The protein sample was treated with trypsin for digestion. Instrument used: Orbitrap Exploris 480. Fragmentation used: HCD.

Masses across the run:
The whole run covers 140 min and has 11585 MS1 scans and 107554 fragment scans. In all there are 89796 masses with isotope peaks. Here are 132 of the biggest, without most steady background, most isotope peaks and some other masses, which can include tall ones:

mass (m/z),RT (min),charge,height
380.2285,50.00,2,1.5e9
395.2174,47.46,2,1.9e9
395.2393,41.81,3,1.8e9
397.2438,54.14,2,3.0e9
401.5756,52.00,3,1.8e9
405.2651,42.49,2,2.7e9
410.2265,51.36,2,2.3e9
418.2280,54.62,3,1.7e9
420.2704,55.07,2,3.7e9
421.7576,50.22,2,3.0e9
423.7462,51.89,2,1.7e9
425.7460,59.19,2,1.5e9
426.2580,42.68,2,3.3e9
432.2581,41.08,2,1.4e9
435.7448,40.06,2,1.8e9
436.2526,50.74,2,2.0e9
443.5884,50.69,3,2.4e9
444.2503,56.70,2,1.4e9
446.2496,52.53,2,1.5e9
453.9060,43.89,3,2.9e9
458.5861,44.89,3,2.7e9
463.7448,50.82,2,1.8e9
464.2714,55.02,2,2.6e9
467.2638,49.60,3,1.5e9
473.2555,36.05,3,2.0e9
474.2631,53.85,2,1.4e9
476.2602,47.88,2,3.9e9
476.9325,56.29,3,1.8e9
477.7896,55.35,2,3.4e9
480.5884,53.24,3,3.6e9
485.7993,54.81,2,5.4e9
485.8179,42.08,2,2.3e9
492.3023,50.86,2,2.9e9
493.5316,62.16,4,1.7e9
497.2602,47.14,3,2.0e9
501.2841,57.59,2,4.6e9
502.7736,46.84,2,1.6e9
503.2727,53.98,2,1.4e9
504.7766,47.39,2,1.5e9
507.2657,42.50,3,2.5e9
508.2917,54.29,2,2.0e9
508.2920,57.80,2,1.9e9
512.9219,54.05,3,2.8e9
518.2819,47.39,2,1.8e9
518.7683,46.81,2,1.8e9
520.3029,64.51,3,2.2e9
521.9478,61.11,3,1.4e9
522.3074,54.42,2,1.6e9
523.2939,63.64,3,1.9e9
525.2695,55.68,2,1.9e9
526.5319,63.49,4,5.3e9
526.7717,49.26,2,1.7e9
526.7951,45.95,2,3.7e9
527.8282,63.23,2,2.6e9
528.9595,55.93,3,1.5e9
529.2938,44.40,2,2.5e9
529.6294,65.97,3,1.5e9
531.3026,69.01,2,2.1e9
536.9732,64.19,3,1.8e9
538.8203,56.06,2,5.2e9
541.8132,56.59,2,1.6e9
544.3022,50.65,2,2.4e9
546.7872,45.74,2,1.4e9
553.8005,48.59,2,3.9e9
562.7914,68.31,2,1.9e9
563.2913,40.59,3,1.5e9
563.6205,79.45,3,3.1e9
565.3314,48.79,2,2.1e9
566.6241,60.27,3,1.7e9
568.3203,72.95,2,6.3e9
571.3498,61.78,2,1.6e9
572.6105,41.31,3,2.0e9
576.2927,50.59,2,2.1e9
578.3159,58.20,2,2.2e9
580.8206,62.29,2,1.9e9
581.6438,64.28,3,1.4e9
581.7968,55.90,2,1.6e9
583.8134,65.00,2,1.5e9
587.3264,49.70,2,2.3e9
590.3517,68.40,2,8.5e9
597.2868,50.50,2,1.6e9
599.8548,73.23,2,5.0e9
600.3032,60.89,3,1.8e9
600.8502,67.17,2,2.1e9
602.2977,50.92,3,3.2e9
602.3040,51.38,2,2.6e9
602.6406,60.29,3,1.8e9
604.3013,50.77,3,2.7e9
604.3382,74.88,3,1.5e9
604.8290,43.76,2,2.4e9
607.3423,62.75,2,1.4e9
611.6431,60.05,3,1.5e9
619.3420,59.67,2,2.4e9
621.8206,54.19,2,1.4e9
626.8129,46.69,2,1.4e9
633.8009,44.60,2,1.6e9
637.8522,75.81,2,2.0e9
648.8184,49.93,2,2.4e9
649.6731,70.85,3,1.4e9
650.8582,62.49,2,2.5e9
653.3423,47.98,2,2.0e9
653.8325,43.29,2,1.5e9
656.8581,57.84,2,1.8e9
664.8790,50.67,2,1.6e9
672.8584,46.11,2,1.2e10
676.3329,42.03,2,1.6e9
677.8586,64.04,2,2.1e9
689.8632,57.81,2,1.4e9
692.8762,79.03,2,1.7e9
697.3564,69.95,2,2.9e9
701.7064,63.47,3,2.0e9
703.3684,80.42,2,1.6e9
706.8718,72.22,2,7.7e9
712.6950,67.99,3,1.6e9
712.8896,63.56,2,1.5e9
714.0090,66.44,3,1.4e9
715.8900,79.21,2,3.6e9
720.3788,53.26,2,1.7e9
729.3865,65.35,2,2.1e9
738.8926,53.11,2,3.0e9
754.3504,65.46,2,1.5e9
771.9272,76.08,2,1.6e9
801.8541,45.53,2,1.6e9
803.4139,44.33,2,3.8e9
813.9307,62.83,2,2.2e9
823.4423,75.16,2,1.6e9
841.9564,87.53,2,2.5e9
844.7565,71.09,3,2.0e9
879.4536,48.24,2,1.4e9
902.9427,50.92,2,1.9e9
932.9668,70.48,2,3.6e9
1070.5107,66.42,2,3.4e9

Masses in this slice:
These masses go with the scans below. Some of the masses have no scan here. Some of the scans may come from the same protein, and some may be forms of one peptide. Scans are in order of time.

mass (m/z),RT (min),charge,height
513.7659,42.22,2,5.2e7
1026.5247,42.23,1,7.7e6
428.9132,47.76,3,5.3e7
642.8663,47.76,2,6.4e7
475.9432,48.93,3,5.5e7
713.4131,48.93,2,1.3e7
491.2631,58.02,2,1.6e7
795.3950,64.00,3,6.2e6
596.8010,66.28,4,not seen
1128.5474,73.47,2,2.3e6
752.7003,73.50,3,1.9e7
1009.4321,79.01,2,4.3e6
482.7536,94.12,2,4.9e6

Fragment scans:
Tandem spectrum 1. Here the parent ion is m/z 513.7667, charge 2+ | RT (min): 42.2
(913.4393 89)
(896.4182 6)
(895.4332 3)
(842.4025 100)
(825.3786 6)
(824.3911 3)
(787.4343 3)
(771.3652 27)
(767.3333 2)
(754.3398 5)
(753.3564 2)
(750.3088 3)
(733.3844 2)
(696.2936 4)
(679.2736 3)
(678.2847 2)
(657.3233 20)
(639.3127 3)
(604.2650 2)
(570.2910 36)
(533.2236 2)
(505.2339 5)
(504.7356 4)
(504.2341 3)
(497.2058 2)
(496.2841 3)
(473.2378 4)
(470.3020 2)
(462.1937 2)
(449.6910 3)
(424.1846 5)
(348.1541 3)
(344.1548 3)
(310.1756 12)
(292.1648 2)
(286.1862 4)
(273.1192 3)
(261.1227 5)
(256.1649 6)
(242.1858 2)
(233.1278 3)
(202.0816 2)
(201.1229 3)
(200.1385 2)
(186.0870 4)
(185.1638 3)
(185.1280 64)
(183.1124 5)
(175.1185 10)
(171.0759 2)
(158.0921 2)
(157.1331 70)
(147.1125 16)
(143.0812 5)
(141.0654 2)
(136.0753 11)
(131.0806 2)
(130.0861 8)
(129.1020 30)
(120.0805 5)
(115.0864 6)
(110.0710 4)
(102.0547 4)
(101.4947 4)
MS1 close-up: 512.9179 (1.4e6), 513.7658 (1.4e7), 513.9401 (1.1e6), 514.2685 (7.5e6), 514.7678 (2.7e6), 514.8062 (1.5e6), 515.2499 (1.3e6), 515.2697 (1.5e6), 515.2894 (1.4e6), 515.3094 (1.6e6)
Matched peaks: 115.0864 = internal AA-CO, 129.1020 = y1-H2O, 130.0861 = y1-NH3, 136.0753 = imm Y, 143.0812 = internal AA, 147.1125 = y1, 157.1331 = a2, 158.0921 = internal AN-CO, 185.1280 = b2, 186.0870 = internal AN, 202.0816 = internal NS, 233.1278 = internal PY-CO, 256.1649 = b3, 261.1227 = internal PY, 273.1192 = internal ANS, 292.1648 = y2-H2O, 310.1756 = y2, 344.1548 = internal AANS, 348.1541 = internal SPY, 424.1846 = internal PYY, 462.1937 = internal NSPY, 473.2378 = y3, 570.2910 = y4, 639.3127 = y5-H2O, 657.3233 = y5, 753.3564 = y6-H2O, 754.3398 = y6-NH3, 771.3652 = y6, 824.3911 = y7-H2O, 825.3786 = y7-NH3, 842.4025 = y7, 895.4332 = y8-H2O, 896.4182 = y8-NH3, 913.4393 = y8
Assignment: IAANSPYYK
Confidence: near certain
From: Phenylacetate-coenzyme A ligase (DWX27_06600, A0AAQ0RTL8, Bacteroides intestinalis)

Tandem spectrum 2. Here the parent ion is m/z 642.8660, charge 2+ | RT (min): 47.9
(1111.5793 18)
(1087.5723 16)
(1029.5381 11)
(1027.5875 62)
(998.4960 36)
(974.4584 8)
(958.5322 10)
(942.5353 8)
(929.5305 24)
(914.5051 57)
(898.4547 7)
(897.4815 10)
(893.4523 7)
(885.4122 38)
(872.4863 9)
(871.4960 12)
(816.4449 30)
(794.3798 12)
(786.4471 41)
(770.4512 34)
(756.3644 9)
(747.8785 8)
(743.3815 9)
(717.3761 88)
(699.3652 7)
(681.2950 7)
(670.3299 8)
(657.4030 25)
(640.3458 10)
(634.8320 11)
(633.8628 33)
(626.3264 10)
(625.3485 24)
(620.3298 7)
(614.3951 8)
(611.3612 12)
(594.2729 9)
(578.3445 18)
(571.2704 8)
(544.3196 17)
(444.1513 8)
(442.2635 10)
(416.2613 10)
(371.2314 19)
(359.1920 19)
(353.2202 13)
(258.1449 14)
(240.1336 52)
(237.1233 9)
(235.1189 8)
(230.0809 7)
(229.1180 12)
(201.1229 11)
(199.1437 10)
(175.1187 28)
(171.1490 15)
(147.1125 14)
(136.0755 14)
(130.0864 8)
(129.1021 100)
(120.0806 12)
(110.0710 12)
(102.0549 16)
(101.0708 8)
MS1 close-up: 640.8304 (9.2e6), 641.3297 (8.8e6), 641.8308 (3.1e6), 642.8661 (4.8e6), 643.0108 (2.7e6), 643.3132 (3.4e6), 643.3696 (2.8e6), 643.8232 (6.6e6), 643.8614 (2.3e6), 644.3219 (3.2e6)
Matched peaks: 101.0708 = imm Q, 102.0549 = a1, 175.1187 = y1, 240.1336 = b2-H2O, 258.1449 = b2, 353.2202 = b3-H2O, 371.2314 = b3, 416.2613 = y3, 544.3196 = y4, 578.3445 = y9++, 633.8628 = parent-H2O++, 657.4030 = y5, 786.4471 = y6, 897.4815 = y7-NH3, 914.5051 = y7, 1027.5875 = y8
Assignment: EKLQELQLQR
Confidence: near certain
From: Phenylacetate-coenzyme A ligase (DWX27_06600, A0AAQ0RTL8, Bacteroides intestinalis)
Further peaks fit a co-eluting peptide: KAIEPGC[+57.0215]EIIVPSKEEK, 3+, precursor 643.01. Ions: 147.1125 = y1, 442.2635 = b4, 717.3761 = y6, 816.4449 = y7, 885.4122 = b8, 929.5305 = y8, 998.4960 = b9, 1111.5793 = b10

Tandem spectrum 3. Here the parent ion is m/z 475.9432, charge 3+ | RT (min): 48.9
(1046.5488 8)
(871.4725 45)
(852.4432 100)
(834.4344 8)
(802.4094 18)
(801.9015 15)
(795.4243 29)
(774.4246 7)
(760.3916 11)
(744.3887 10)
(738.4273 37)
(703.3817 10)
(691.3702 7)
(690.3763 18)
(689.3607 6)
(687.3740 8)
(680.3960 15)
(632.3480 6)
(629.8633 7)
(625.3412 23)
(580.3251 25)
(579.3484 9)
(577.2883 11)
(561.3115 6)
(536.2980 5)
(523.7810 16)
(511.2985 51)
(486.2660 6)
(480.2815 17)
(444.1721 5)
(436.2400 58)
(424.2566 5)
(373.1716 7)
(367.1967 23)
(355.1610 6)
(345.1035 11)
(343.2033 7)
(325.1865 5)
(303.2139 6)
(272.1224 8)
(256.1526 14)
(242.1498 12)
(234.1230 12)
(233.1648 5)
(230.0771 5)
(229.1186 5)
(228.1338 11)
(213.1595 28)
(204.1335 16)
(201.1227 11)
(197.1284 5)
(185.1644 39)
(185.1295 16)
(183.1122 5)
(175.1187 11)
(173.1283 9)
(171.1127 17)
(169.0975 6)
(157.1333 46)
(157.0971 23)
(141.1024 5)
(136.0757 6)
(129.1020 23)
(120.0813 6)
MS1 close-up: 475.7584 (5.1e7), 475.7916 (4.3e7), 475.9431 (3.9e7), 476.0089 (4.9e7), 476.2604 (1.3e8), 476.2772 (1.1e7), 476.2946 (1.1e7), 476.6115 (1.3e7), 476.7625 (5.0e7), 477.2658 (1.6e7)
Matched peaks: 171.1127 = b2, 175.1187 = y1, 242.1498 = b3, 303.2139 = y2, 436.2400 = y9++, 536.2980 = y11++, 561.3115 = y5, 632.3480 = y6, 703.3817 = y7, 774.4246 = y8, 871.4725 = y9
Assignment: LGALTVPAAAGNSKR
Confidence: near certain
From: Phenylacetate-coenzyme A ligase (DWX27_06600, A0AAQ0RTL8, Bacteroides intestinalis)
Further peaks fit a co-eluting peptide: VGDTVLYGK, 2+, precursor 476.26. Ions: 157.0971 = b2, 204.1335 = y2, 272.1224 = b3, 367.1967 = y3, 373.1716 = b4, 480.2815 = y4, 579.3484 = y5, 680.3960 = y6, 795.4243 = y7, 852.4432 = y8

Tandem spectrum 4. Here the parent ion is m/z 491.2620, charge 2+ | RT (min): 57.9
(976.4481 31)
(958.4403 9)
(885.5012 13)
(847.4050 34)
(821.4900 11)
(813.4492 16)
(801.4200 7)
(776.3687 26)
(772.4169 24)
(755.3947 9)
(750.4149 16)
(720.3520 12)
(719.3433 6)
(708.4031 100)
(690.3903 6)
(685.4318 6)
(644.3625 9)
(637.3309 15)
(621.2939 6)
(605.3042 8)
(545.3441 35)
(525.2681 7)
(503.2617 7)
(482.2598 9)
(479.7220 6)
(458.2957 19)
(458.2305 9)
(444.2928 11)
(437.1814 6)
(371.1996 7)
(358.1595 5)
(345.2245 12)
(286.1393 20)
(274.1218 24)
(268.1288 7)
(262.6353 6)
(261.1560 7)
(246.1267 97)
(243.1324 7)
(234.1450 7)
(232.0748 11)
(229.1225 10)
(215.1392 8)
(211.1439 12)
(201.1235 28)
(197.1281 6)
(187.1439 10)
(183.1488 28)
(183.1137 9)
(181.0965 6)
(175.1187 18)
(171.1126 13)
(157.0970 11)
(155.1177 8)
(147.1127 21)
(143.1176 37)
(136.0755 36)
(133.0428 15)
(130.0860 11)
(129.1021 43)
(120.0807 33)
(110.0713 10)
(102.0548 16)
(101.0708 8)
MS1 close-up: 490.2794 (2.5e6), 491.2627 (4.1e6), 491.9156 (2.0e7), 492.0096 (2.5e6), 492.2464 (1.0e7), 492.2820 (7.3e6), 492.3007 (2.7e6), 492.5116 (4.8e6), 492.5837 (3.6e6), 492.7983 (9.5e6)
Matched peaks: 133.0428 = a1, 136.0755 = imm Y, 175.1187 = y1, 246.1267 = a2, 274.1218 = b2, 345.2245 = y3, 437.1814 = b3, 444.2928 = y4, 482.2598 = parent-H2O++, 545.3441 = y5, 690.3903 = y6-H2O, 708.4031 = y6, 821.4900 = y7
Assignment: C[+57.0215]LYTVGIR
Confidence: near certain
From: Phenylacetate-coenzyme A ligase (DWX27_06600, A0AAQ0RTL8, Bacteroides intestinalis)
Further peaks fit a co-eluting peptide: VGLDIEAGNFSHSK, 3+, precursor 491.92. Ions: 147.1127 = y1, 157.0970 = b2, 234.1450 = y2, 605.3042 = y5, 719.3433 = y6, 755.3947 = b8, 776.3687 = y7, 847.4050 = y8, 976.4481 = y9

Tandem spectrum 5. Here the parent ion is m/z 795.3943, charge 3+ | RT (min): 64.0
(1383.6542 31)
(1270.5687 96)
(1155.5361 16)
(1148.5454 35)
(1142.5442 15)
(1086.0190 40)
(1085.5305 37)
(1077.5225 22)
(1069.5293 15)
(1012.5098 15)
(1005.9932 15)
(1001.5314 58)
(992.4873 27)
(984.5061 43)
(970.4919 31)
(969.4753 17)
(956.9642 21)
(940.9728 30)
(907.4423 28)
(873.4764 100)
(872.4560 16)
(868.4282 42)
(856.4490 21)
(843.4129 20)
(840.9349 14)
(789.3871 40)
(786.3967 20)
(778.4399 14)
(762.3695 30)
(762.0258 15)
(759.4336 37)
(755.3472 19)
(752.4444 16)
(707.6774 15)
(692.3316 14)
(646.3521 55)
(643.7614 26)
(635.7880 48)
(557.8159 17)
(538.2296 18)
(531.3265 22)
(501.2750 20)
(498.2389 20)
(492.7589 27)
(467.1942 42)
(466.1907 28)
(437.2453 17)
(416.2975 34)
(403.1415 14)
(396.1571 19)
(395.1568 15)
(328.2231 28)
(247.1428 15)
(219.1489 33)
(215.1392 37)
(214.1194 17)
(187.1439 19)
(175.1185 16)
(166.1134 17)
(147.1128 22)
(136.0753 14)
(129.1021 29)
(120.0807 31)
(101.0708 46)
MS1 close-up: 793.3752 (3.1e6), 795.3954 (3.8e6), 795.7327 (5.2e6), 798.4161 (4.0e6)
Matched peaks: 101.0708 = imm Q, 120.0807 = imm F, 129.1021 = y1-H2O, 147.1128 = y1, 187.1439 = internal IT-CO, 215.1392 = internal IT, 219.1489 = a2, 247.1428 = b2, 416.2975 = y3, 437.2453 = y7++, 492.7589 = y8-NH3++, 501.2750 = y8++, 531.3265 = y4, 557.8159 = y9++, 635.7880 = b11++, 646.3521 = y5, 692.3316 = b12++, 755.3472 = b6, 759.4336 = y6, 789.3871 = parent-H2O+++, 856.4490 = y7-NH3, 868.4282 = b7, 872.4560 = y15++, 873.4764 = y7, 940.9728 = y16++, 969.4753 = b8, 984.5061 = y8-NH3, 1001.5314 = y8, 1069.5293 = y18++, 1155.5361 = b10, 1270.5687 = b11, 1383.6542 = b12
Assignment: VFQEHNITADDIQNLDDIRK
Confidence: very likely
From: Phenylacetate-coenzyme A ligase (DWX27_06600, A0AAQ0RTL8, Bacteroides intestinalis)

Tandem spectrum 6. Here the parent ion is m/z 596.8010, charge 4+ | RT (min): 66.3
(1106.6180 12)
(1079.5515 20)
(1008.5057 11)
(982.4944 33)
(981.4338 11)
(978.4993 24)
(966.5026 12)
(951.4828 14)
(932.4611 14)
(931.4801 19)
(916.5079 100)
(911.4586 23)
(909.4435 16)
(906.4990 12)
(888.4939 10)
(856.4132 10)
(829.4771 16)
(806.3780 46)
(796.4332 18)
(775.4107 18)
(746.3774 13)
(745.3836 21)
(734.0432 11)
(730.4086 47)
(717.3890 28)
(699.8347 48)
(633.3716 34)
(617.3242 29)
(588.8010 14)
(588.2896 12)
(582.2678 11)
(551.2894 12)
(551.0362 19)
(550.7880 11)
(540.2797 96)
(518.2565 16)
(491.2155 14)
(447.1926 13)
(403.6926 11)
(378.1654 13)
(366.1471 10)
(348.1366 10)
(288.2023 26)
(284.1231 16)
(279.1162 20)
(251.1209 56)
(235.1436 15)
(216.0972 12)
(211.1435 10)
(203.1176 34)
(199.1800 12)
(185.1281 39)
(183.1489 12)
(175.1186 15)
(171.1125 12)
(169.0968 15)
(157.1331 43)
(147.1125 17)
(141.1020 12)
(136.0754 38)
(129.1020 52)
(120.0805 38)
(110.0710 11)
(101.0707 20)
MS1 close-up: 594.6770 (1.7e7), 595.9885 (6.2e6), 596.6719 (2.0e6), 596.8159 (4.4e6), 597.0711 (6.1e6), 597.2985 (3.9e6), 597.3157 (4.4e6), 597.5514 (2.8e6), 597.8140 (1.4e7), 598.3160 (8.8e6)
Matched peaks: 101.0707 = imm Q, 110.0710 = imm H, 120.0805 = imm F, 175.1186 = y1, 211.1435 = b2-NH3, 251.1209 = y4-NH3++, 288.2023 = y2, 518.2565 = y4, 540.2797 = b9-H2O++, 699.8347 = b12++, 745.3836 = y6, 856.4132 = y7-NH3
Assignment: KVFQEHNITADDIQNLDDIR
Confidence: very likely
From: Phenylacetate-coenzyme A ligase (DWX27_06600, A0AAQ0RTL8, Bacteroides intestinalis)

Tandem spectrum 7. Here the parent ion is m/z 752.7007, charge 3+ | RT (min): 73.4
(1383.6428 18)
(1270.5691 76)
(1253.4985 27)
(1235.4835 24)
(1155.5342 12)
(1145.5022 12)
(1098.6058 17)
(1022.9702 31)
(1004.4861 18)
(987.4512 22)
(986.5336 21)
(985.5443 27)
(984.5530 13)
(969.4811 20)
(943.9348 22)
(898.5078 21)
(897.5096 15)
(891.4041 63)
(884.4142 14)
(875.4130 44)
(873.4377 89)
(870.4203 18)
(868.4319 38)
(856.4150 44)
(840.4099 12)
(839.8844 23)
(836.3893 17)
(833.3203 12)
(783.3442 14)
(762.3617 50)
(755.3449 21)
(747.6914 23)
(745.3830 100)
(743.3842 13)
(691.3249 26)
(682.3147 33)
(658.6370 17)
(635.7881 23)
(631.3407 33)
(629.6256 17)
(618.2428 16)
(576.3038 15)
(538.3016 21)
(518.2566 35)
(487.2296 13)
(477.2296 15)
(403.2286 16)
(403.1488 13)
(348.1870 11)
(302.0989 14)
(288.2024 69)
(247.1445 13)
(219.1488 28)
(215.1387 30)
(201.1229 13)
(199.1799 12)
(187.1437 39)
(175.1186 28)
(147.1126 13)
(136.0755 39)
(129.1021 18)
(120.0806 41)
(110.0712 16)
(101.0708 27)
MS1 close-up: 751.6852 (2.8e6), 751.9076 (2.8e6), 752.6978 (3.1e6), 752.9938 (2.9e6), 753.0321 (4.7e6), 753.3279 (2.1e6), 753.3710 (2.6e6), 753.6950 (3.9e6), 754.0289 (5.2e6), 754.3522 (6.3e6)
Against scan 5, the neutral mass is about 128.08 Da lighter. The peaks in common include scan 5's b2, b6, b7, b8, b10, b11, b11++ and b12. Moved by the same mass: scan 5's y6 to 631.3407 (y5 here), y7 to 745.3830 (y6 here), y8 to 873.4377 (y7 here).
Matched peaks: 101.0708 = imm Q, 110.0712 = imm H, 120.0806 = imm F, 175.1186 = y1, 187.1437 = internal IT-CO, 215.1387 = internal IT, 219.1488 = a2, 247.1445 = b2, 288.2024 = y2, 302.0989 = internal ADD, 403.1488 = internal TADD, 403.2286 = y3, 518.2566 = y4, 631.3407 = y5, 635.7881 = b11++, 745.3830 = y6, 755.3449 = b6, 856.4150 = y7-NH3, 868.4319 = b7, 873.4377 = y7, 969.4811 = b8, 986.5336 = y8, 1155.5342 = b10, 1270.5691 = b11, 1383.6428 = b12
Assignment: VFQEHNITADDIQNLDDIR
Confidence: near certain
From: Phenylacetate-coenzyme A ligase (DWX27_06600, A0AAQ0RTL8, Bacteroides intestinalis)
Further peaks fit a co-eluting peptide: YDTMHGQFDGTIEADVENSK, 3+, precursor 752.99. Ions: 147.1126 = y1, 348.1870 = y3, 477.2296 = y4, 691.3249 = y6, 762.3617 = y7, 833.3203 = b7, 891.4041 = y8, 1004.4861 = y9

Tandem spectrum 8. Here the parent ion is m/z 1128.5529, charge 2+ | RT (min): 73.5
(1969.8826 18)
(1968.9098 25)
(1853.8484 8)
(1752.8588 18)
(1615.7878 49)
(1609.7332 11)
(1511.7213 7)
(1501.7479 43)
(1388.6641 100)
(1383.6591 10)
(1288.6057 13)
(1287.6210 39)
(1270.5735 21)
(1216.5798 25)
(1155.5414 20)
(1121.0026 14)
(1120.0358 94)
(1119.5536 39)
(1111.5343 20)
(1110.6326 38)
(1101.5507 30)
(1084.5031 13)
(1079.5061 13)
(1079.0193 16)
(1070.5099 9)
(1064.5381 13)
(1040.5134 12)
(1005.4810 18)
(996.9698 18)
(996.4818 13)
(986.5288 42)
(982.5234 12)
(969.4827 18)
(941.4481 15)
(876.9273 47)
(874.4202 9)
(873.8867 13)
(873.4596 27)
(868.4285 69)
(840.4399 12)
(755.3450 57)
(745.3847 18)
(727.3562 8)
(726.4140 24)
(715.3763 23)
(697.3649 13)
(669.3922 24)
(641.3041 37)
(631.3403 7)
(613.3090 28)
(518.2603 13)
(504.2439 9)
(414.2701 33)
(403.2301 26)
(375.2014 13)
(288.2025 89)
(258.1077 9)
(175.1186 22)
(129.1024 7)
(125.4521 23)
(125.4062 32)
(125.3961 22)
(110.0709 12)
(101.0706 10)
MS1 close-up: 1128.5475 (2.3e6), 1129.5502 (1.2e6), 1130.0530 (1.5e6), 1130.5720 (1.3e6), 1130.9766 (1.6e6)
Same neutral mass as scan 7, at another charge and at about the same time. Shared peaks include that scan's b12, y1, y2, y3, y4, y5, y6 and y8.
Matched peaks: 101.0706 = imm Q, 110.0709 = imm H, 175.1186 = y1, 258.1077 = internal QE, 288.2025 = y2, 375.2014 = b3, 403.2301 = y3, 504.2439 = b4, 518.2603 = y4, 613.3090 = a5, 631.3403 = y5, 641.3041 = b5, 727.3562 = a6, 745.3847 = y6, 755.3450 = b6, 840.4399 = a7, 868.4285 = b7, 876.9273 = y15++, 941.4481 = y16++, 969.4827 = b8, 986.5288 = y8, 996.4818 = y17-H2O++, 996.9698 = y17-NH3++, 1005.4810 = y17++, 1040.5134 = b9, 1070.5099 = y18-NH3++, 1079.0193 = y18++, 1101.5507 = y9, 1119.5536 = parent-H2O++, 1120.0358 = parent-NH3++, 1155.5414 = b10, 1216.5798 = y10, 1270.5735 = b11, 1287.6210 = y11, 1383.6591 = b12, 1388.6641 = y12, 1501.7479 = y13, 1511.7213 = b13, 1615.7878 = y14, 1752.8588 = y15, 1853.8484 = b16, 1968.9098 = b17
Assignment: VFQEHNITADDIQNLDDIR
Confidence: near certain
From: Phenylacetate-coenzyme A ligase (DWX27_06600, A0AAQ0RTL8, Bacteroides intestinalis)

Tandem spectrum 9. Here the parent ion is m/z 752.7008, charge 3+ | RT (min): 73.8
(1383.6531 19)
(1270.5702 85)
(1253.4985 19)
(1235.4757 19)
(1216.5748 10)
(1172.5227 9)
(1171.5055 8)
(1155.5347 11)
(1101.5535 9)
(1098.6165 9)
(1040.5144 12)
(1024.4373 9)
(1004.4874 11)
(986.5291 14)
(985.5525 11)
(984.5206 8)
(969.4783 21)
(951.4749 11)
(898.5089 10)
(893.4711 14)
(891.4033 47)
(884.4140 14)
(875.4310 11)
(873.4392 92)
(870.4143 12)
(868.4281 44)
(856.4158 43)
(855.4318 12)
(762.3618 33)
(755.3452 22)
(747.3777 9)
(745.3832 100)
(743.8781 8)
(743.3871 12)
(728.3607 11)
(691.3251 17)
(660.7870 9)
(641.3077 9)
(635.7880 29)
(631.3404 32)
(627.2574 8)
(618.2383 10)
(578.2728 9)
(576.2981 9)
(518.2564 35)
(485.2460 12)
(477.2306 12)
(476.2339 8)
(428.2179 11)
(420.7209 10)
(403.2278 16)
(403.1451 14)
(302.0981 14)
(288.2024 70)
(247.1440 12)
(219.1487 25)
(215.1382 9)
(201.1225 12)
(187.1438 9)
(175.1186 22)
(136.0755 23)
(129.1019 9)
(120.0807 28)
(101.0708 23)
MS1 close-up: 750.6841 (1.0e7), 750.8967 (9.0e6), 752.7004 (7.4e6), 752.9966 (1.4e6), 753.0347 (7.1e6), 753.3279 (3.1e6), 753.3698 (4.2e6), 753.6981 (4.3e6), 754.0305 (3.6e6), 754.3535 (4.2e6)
Same precursor as scan 7 and at about the same time. The peaks in common include that scan's y1, y2, y3, y4, y5, y6, y7 and y8.
Matched peaks: 101.0708 = imm Q, 120.0807 = imm F, 175.1186 = y1, 187.1438 = internal IT-CO, 215.1382 = internal IT, 219.1487 = a2, 247.1440 = b2, 288.2024 = y2, 302.0981 = internal ADD, 403.1451 = internal TADD, 403.2278 = y3, 428.2179 = y7-H2O++, 476.2339 = b8-H2O++, 485.2460 = b8++, 518.2564 = y4, 578.2728 = b10++, 631.3404 = y5, 635.7880 = b11++, 641.3077 = b5, 728.3607 = y6-NH3, 745.3832 = y6, 755.3452 = b6, 855.4318 = y7-H2O, 856.4158 = y7-NH3, 868.4281 = b7, 873.4392 = y7, 951.4749 = b8-H2O, 969.4783 = b8, 986.5291 = y8, 1040.5144 = b9, 1101.5535 = y9, 1155.5347 = b10, 1216.5748 = y10, 1270.5702 = b11, 1383.6531 = b12
Assignment: VFQEHNITADDIQNLDDIR
Confidence: near certain
From: Phenylacetate-coenzyme A ligase (DWX27_06600, A0AAQ0RTL8, Bacteroides intestinalis)
Further peaks fit a co-eluting peptide: YDTMHGQFDGTIEADVENSK, 3+, precursor 752.99. Ions: 477.2306 = y4, 576.2981 = y5, 691.3251 = y6, 762.3618 = y7, 891.4033 = y8, 1004.4874 = y9

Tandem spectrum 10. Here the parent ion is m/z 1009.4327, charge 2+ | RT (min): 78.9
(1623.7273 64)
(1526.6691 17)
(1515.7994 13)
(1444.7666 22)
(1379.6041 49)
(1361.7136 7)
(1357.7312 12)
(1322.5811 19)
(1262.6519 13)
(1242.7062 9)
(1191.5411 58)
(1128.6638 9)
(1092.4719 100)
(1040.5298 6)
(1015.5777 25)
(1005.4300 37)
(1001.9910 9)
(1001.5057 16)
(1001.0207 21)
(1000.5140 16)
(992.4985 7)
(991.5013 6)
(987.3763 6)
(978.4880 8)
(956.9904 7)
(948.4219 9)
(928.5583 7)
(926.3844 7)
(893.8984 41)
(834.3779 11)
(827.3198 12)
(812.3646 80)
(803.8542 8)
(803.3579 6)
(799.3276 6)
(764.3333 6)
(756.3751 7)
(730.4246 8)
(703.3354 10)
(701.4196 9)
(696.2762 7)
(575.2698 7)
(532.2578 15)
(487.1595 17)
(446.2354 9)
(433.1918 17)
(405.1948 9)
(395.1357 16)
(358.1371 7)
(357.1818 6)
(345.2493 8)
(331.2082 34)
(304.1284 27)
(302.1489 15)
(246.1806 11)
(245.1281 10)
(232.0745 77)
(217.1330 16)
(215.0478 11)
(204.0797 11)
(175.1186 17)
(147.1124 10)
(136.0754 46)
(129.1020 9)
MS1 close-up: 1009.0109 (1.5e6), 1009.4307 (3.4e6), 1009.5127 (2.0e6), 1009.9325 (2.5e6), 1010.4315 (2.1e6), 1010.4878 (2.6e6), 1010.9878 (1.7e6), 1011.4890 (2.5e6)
Matched peaks: 136.0754 = imm Y, 175.1186 = y1, 204.0797 = a2, 217.1330 = internal PF-CO, 232.0745 = b2, 245.1281 = internal PF, 302.1489 = internal PFG, 331.2082 = y3, 395.1357 = b3, 433.1918 = internal PFGM, 446.2354 = y4, 532.2578 = internal PFGMV, 696.2762 = b6, 703.3354 = y6, 799.3276 = a7, 803.3579 = y15-H2O++, 803.8542 = y15-NH3++, 812.3646 = y15++, 827.3198 = b7, 834.3779 = y7, 893.8984 = y16++, 926.3844 = b8, 948.4219 = y8, 1092.4719 = y10, 1191.5411 = y11, 1322.5811 = y12, 1379.6041 = y13, 1526.6691 = y14, 1623.7273 = y15
Assignment: AC[+57.0215]YPFGMVSGNMQEDGVR
Confidence: near certain
From: Phenylacetate-coenzyme A ligase (DWX27_06600, A0AAQ0RTL8, Bacteroides intestinalis)

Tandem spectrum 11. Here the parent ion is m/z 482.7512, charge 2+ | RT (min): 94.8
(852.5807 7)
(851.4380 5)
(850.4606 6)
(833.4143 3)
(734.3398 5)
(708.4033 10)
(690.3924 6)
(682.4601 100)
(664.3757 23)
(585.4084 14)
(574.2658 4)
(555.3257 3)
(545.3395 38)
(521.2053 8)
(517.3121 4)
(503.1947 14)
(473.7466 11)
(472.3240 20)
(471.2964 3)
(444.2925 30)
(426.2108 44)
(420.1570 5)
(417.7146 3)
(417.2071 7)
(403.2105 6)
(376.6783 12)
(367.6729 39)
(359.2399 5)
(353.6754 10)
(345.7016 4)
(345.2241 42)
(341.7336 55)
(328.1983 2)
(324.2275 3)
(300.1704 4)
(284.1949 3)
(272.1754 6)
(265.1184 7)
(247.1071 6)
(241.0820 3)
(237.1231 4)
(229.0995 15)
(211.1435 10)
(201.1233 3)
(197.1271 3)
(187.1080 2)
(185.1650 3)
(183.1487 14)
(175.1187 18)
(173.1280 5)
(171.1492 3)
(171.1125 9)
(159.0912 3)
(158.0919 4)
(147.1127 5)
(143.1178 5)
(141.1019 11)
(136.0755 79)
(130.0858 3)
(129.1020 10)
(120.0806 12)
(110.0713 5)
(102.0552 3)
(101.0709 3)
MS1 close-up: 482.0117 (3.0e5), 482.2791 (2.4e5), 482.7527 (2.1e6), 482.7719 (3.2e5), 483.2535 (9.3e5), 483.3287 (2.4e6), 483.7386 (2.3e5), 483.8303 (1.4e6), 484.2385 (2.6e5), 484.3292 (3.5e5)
Relative to scan 4, the neutral mass is about 17.02 Da lighter. Shared peaks include that scan's y1, y3, y4, y5 and y6. Shifted by that mass: scan 4's b3 to 420.1570.
Matched peaks: 136.0755 = imm Y, 158.0919 = y1-NH3, 175.1187 = y1, 229.0995 = a2, 328.1983 = y3-NH3, 345.2241 = y3, 345.7016 = y6-H2O++, 420.1570 = b3, 444.2925 = y4, 473.7466 = parent-H2O++, 503.1947 = b4-H2O, 521.2053 = b4, 545.3395 = y5, 690.3924 = y6-H2O, 708.4033 = y6
Assignment: C[+39.9949]LYTVGIR
Confidence: likely
From: Phenylacetate-coenzyme A ligase (DWX27_06600, A0AAQ0RTL8, Bacteroides intestinalis), if the peptide is right

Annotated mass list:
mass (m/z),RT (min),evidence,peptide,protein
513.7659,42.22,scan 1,IAANSPYYK,Phenylacetate-coenzyme A ligase (A0AAQ0RTL8)
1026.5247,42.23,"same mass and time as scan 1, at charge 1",IAANSPYYK,Phenylacetate-coenzyme A ligase (A0AAQ0RTL8)
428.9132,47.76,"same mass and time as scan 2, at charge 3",EKLQELQLQR,Phenylacetate-coenzyme A ligase (A0AAQ0RTL8)
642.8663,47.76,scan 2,EKLQELQLQR,Phenylacetate-coenzyme A ligase (A0AAQ0RTL8)
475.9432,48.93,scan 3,LGALTVPAAAGNSKR,Phenylacetate-coenzyme A ligase (A0AAQ0RTL8)
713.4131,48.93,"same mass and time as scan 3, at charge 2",LGALTVPAAAGNSKR,Phenylacetate-coenzyme A ligase (A0AAQ0RTL8)
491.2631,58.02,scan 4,C[+57.0215]LYTVGIR,Phenylacetate-coenzyme A ligase (A0AAQ0RTL8)
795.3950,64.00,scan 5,VFQEHNITADDIQNLDDIRK,Phenylacetate-coenzyme A ligase (A0AAQ0RTL8)
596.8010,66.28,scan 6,KVFQEHNITADDIQNLDDIR,Phenylacetate-coenzyme A ligase (A0AAQ0RTL8)
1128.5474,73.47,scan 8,VFQEHNITADDIQNLDDIR,Phenylacetate-coenzyme A ligase (A0AAQ0RTL8)
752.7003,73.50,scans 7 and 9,VFQEHNITADDIQNLDDIR,Phenylacetate-coenzyme A ligase (A0AAQ0RTL8)
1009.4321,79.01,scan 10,AC[+57.0215]YPFGMVSGNMQEDGVR,Phenylacetate-coenzyme A ligase (A0AAQ0RTL8)
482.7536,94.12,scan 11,C[+39.9949]LYTVGIR (uncertain),"Phenylacetate-coenzyme A ligase (A0AAQ0RTL8), if the peptide is right"

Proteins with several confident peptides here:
- Scans 1, 2, 3, 4, 5, 6, 7, 8, 9 and 10: 8 peptides of Phenylacetate-coenzyme A ligase (DWX27_06600, A0AAQ0RTL8, Bacteroides intestinalis). These scans cover residues 16-25, 32-61, 72-89, 120-127 and 154-168 of its 435 residues. Scan 11 may belong here too.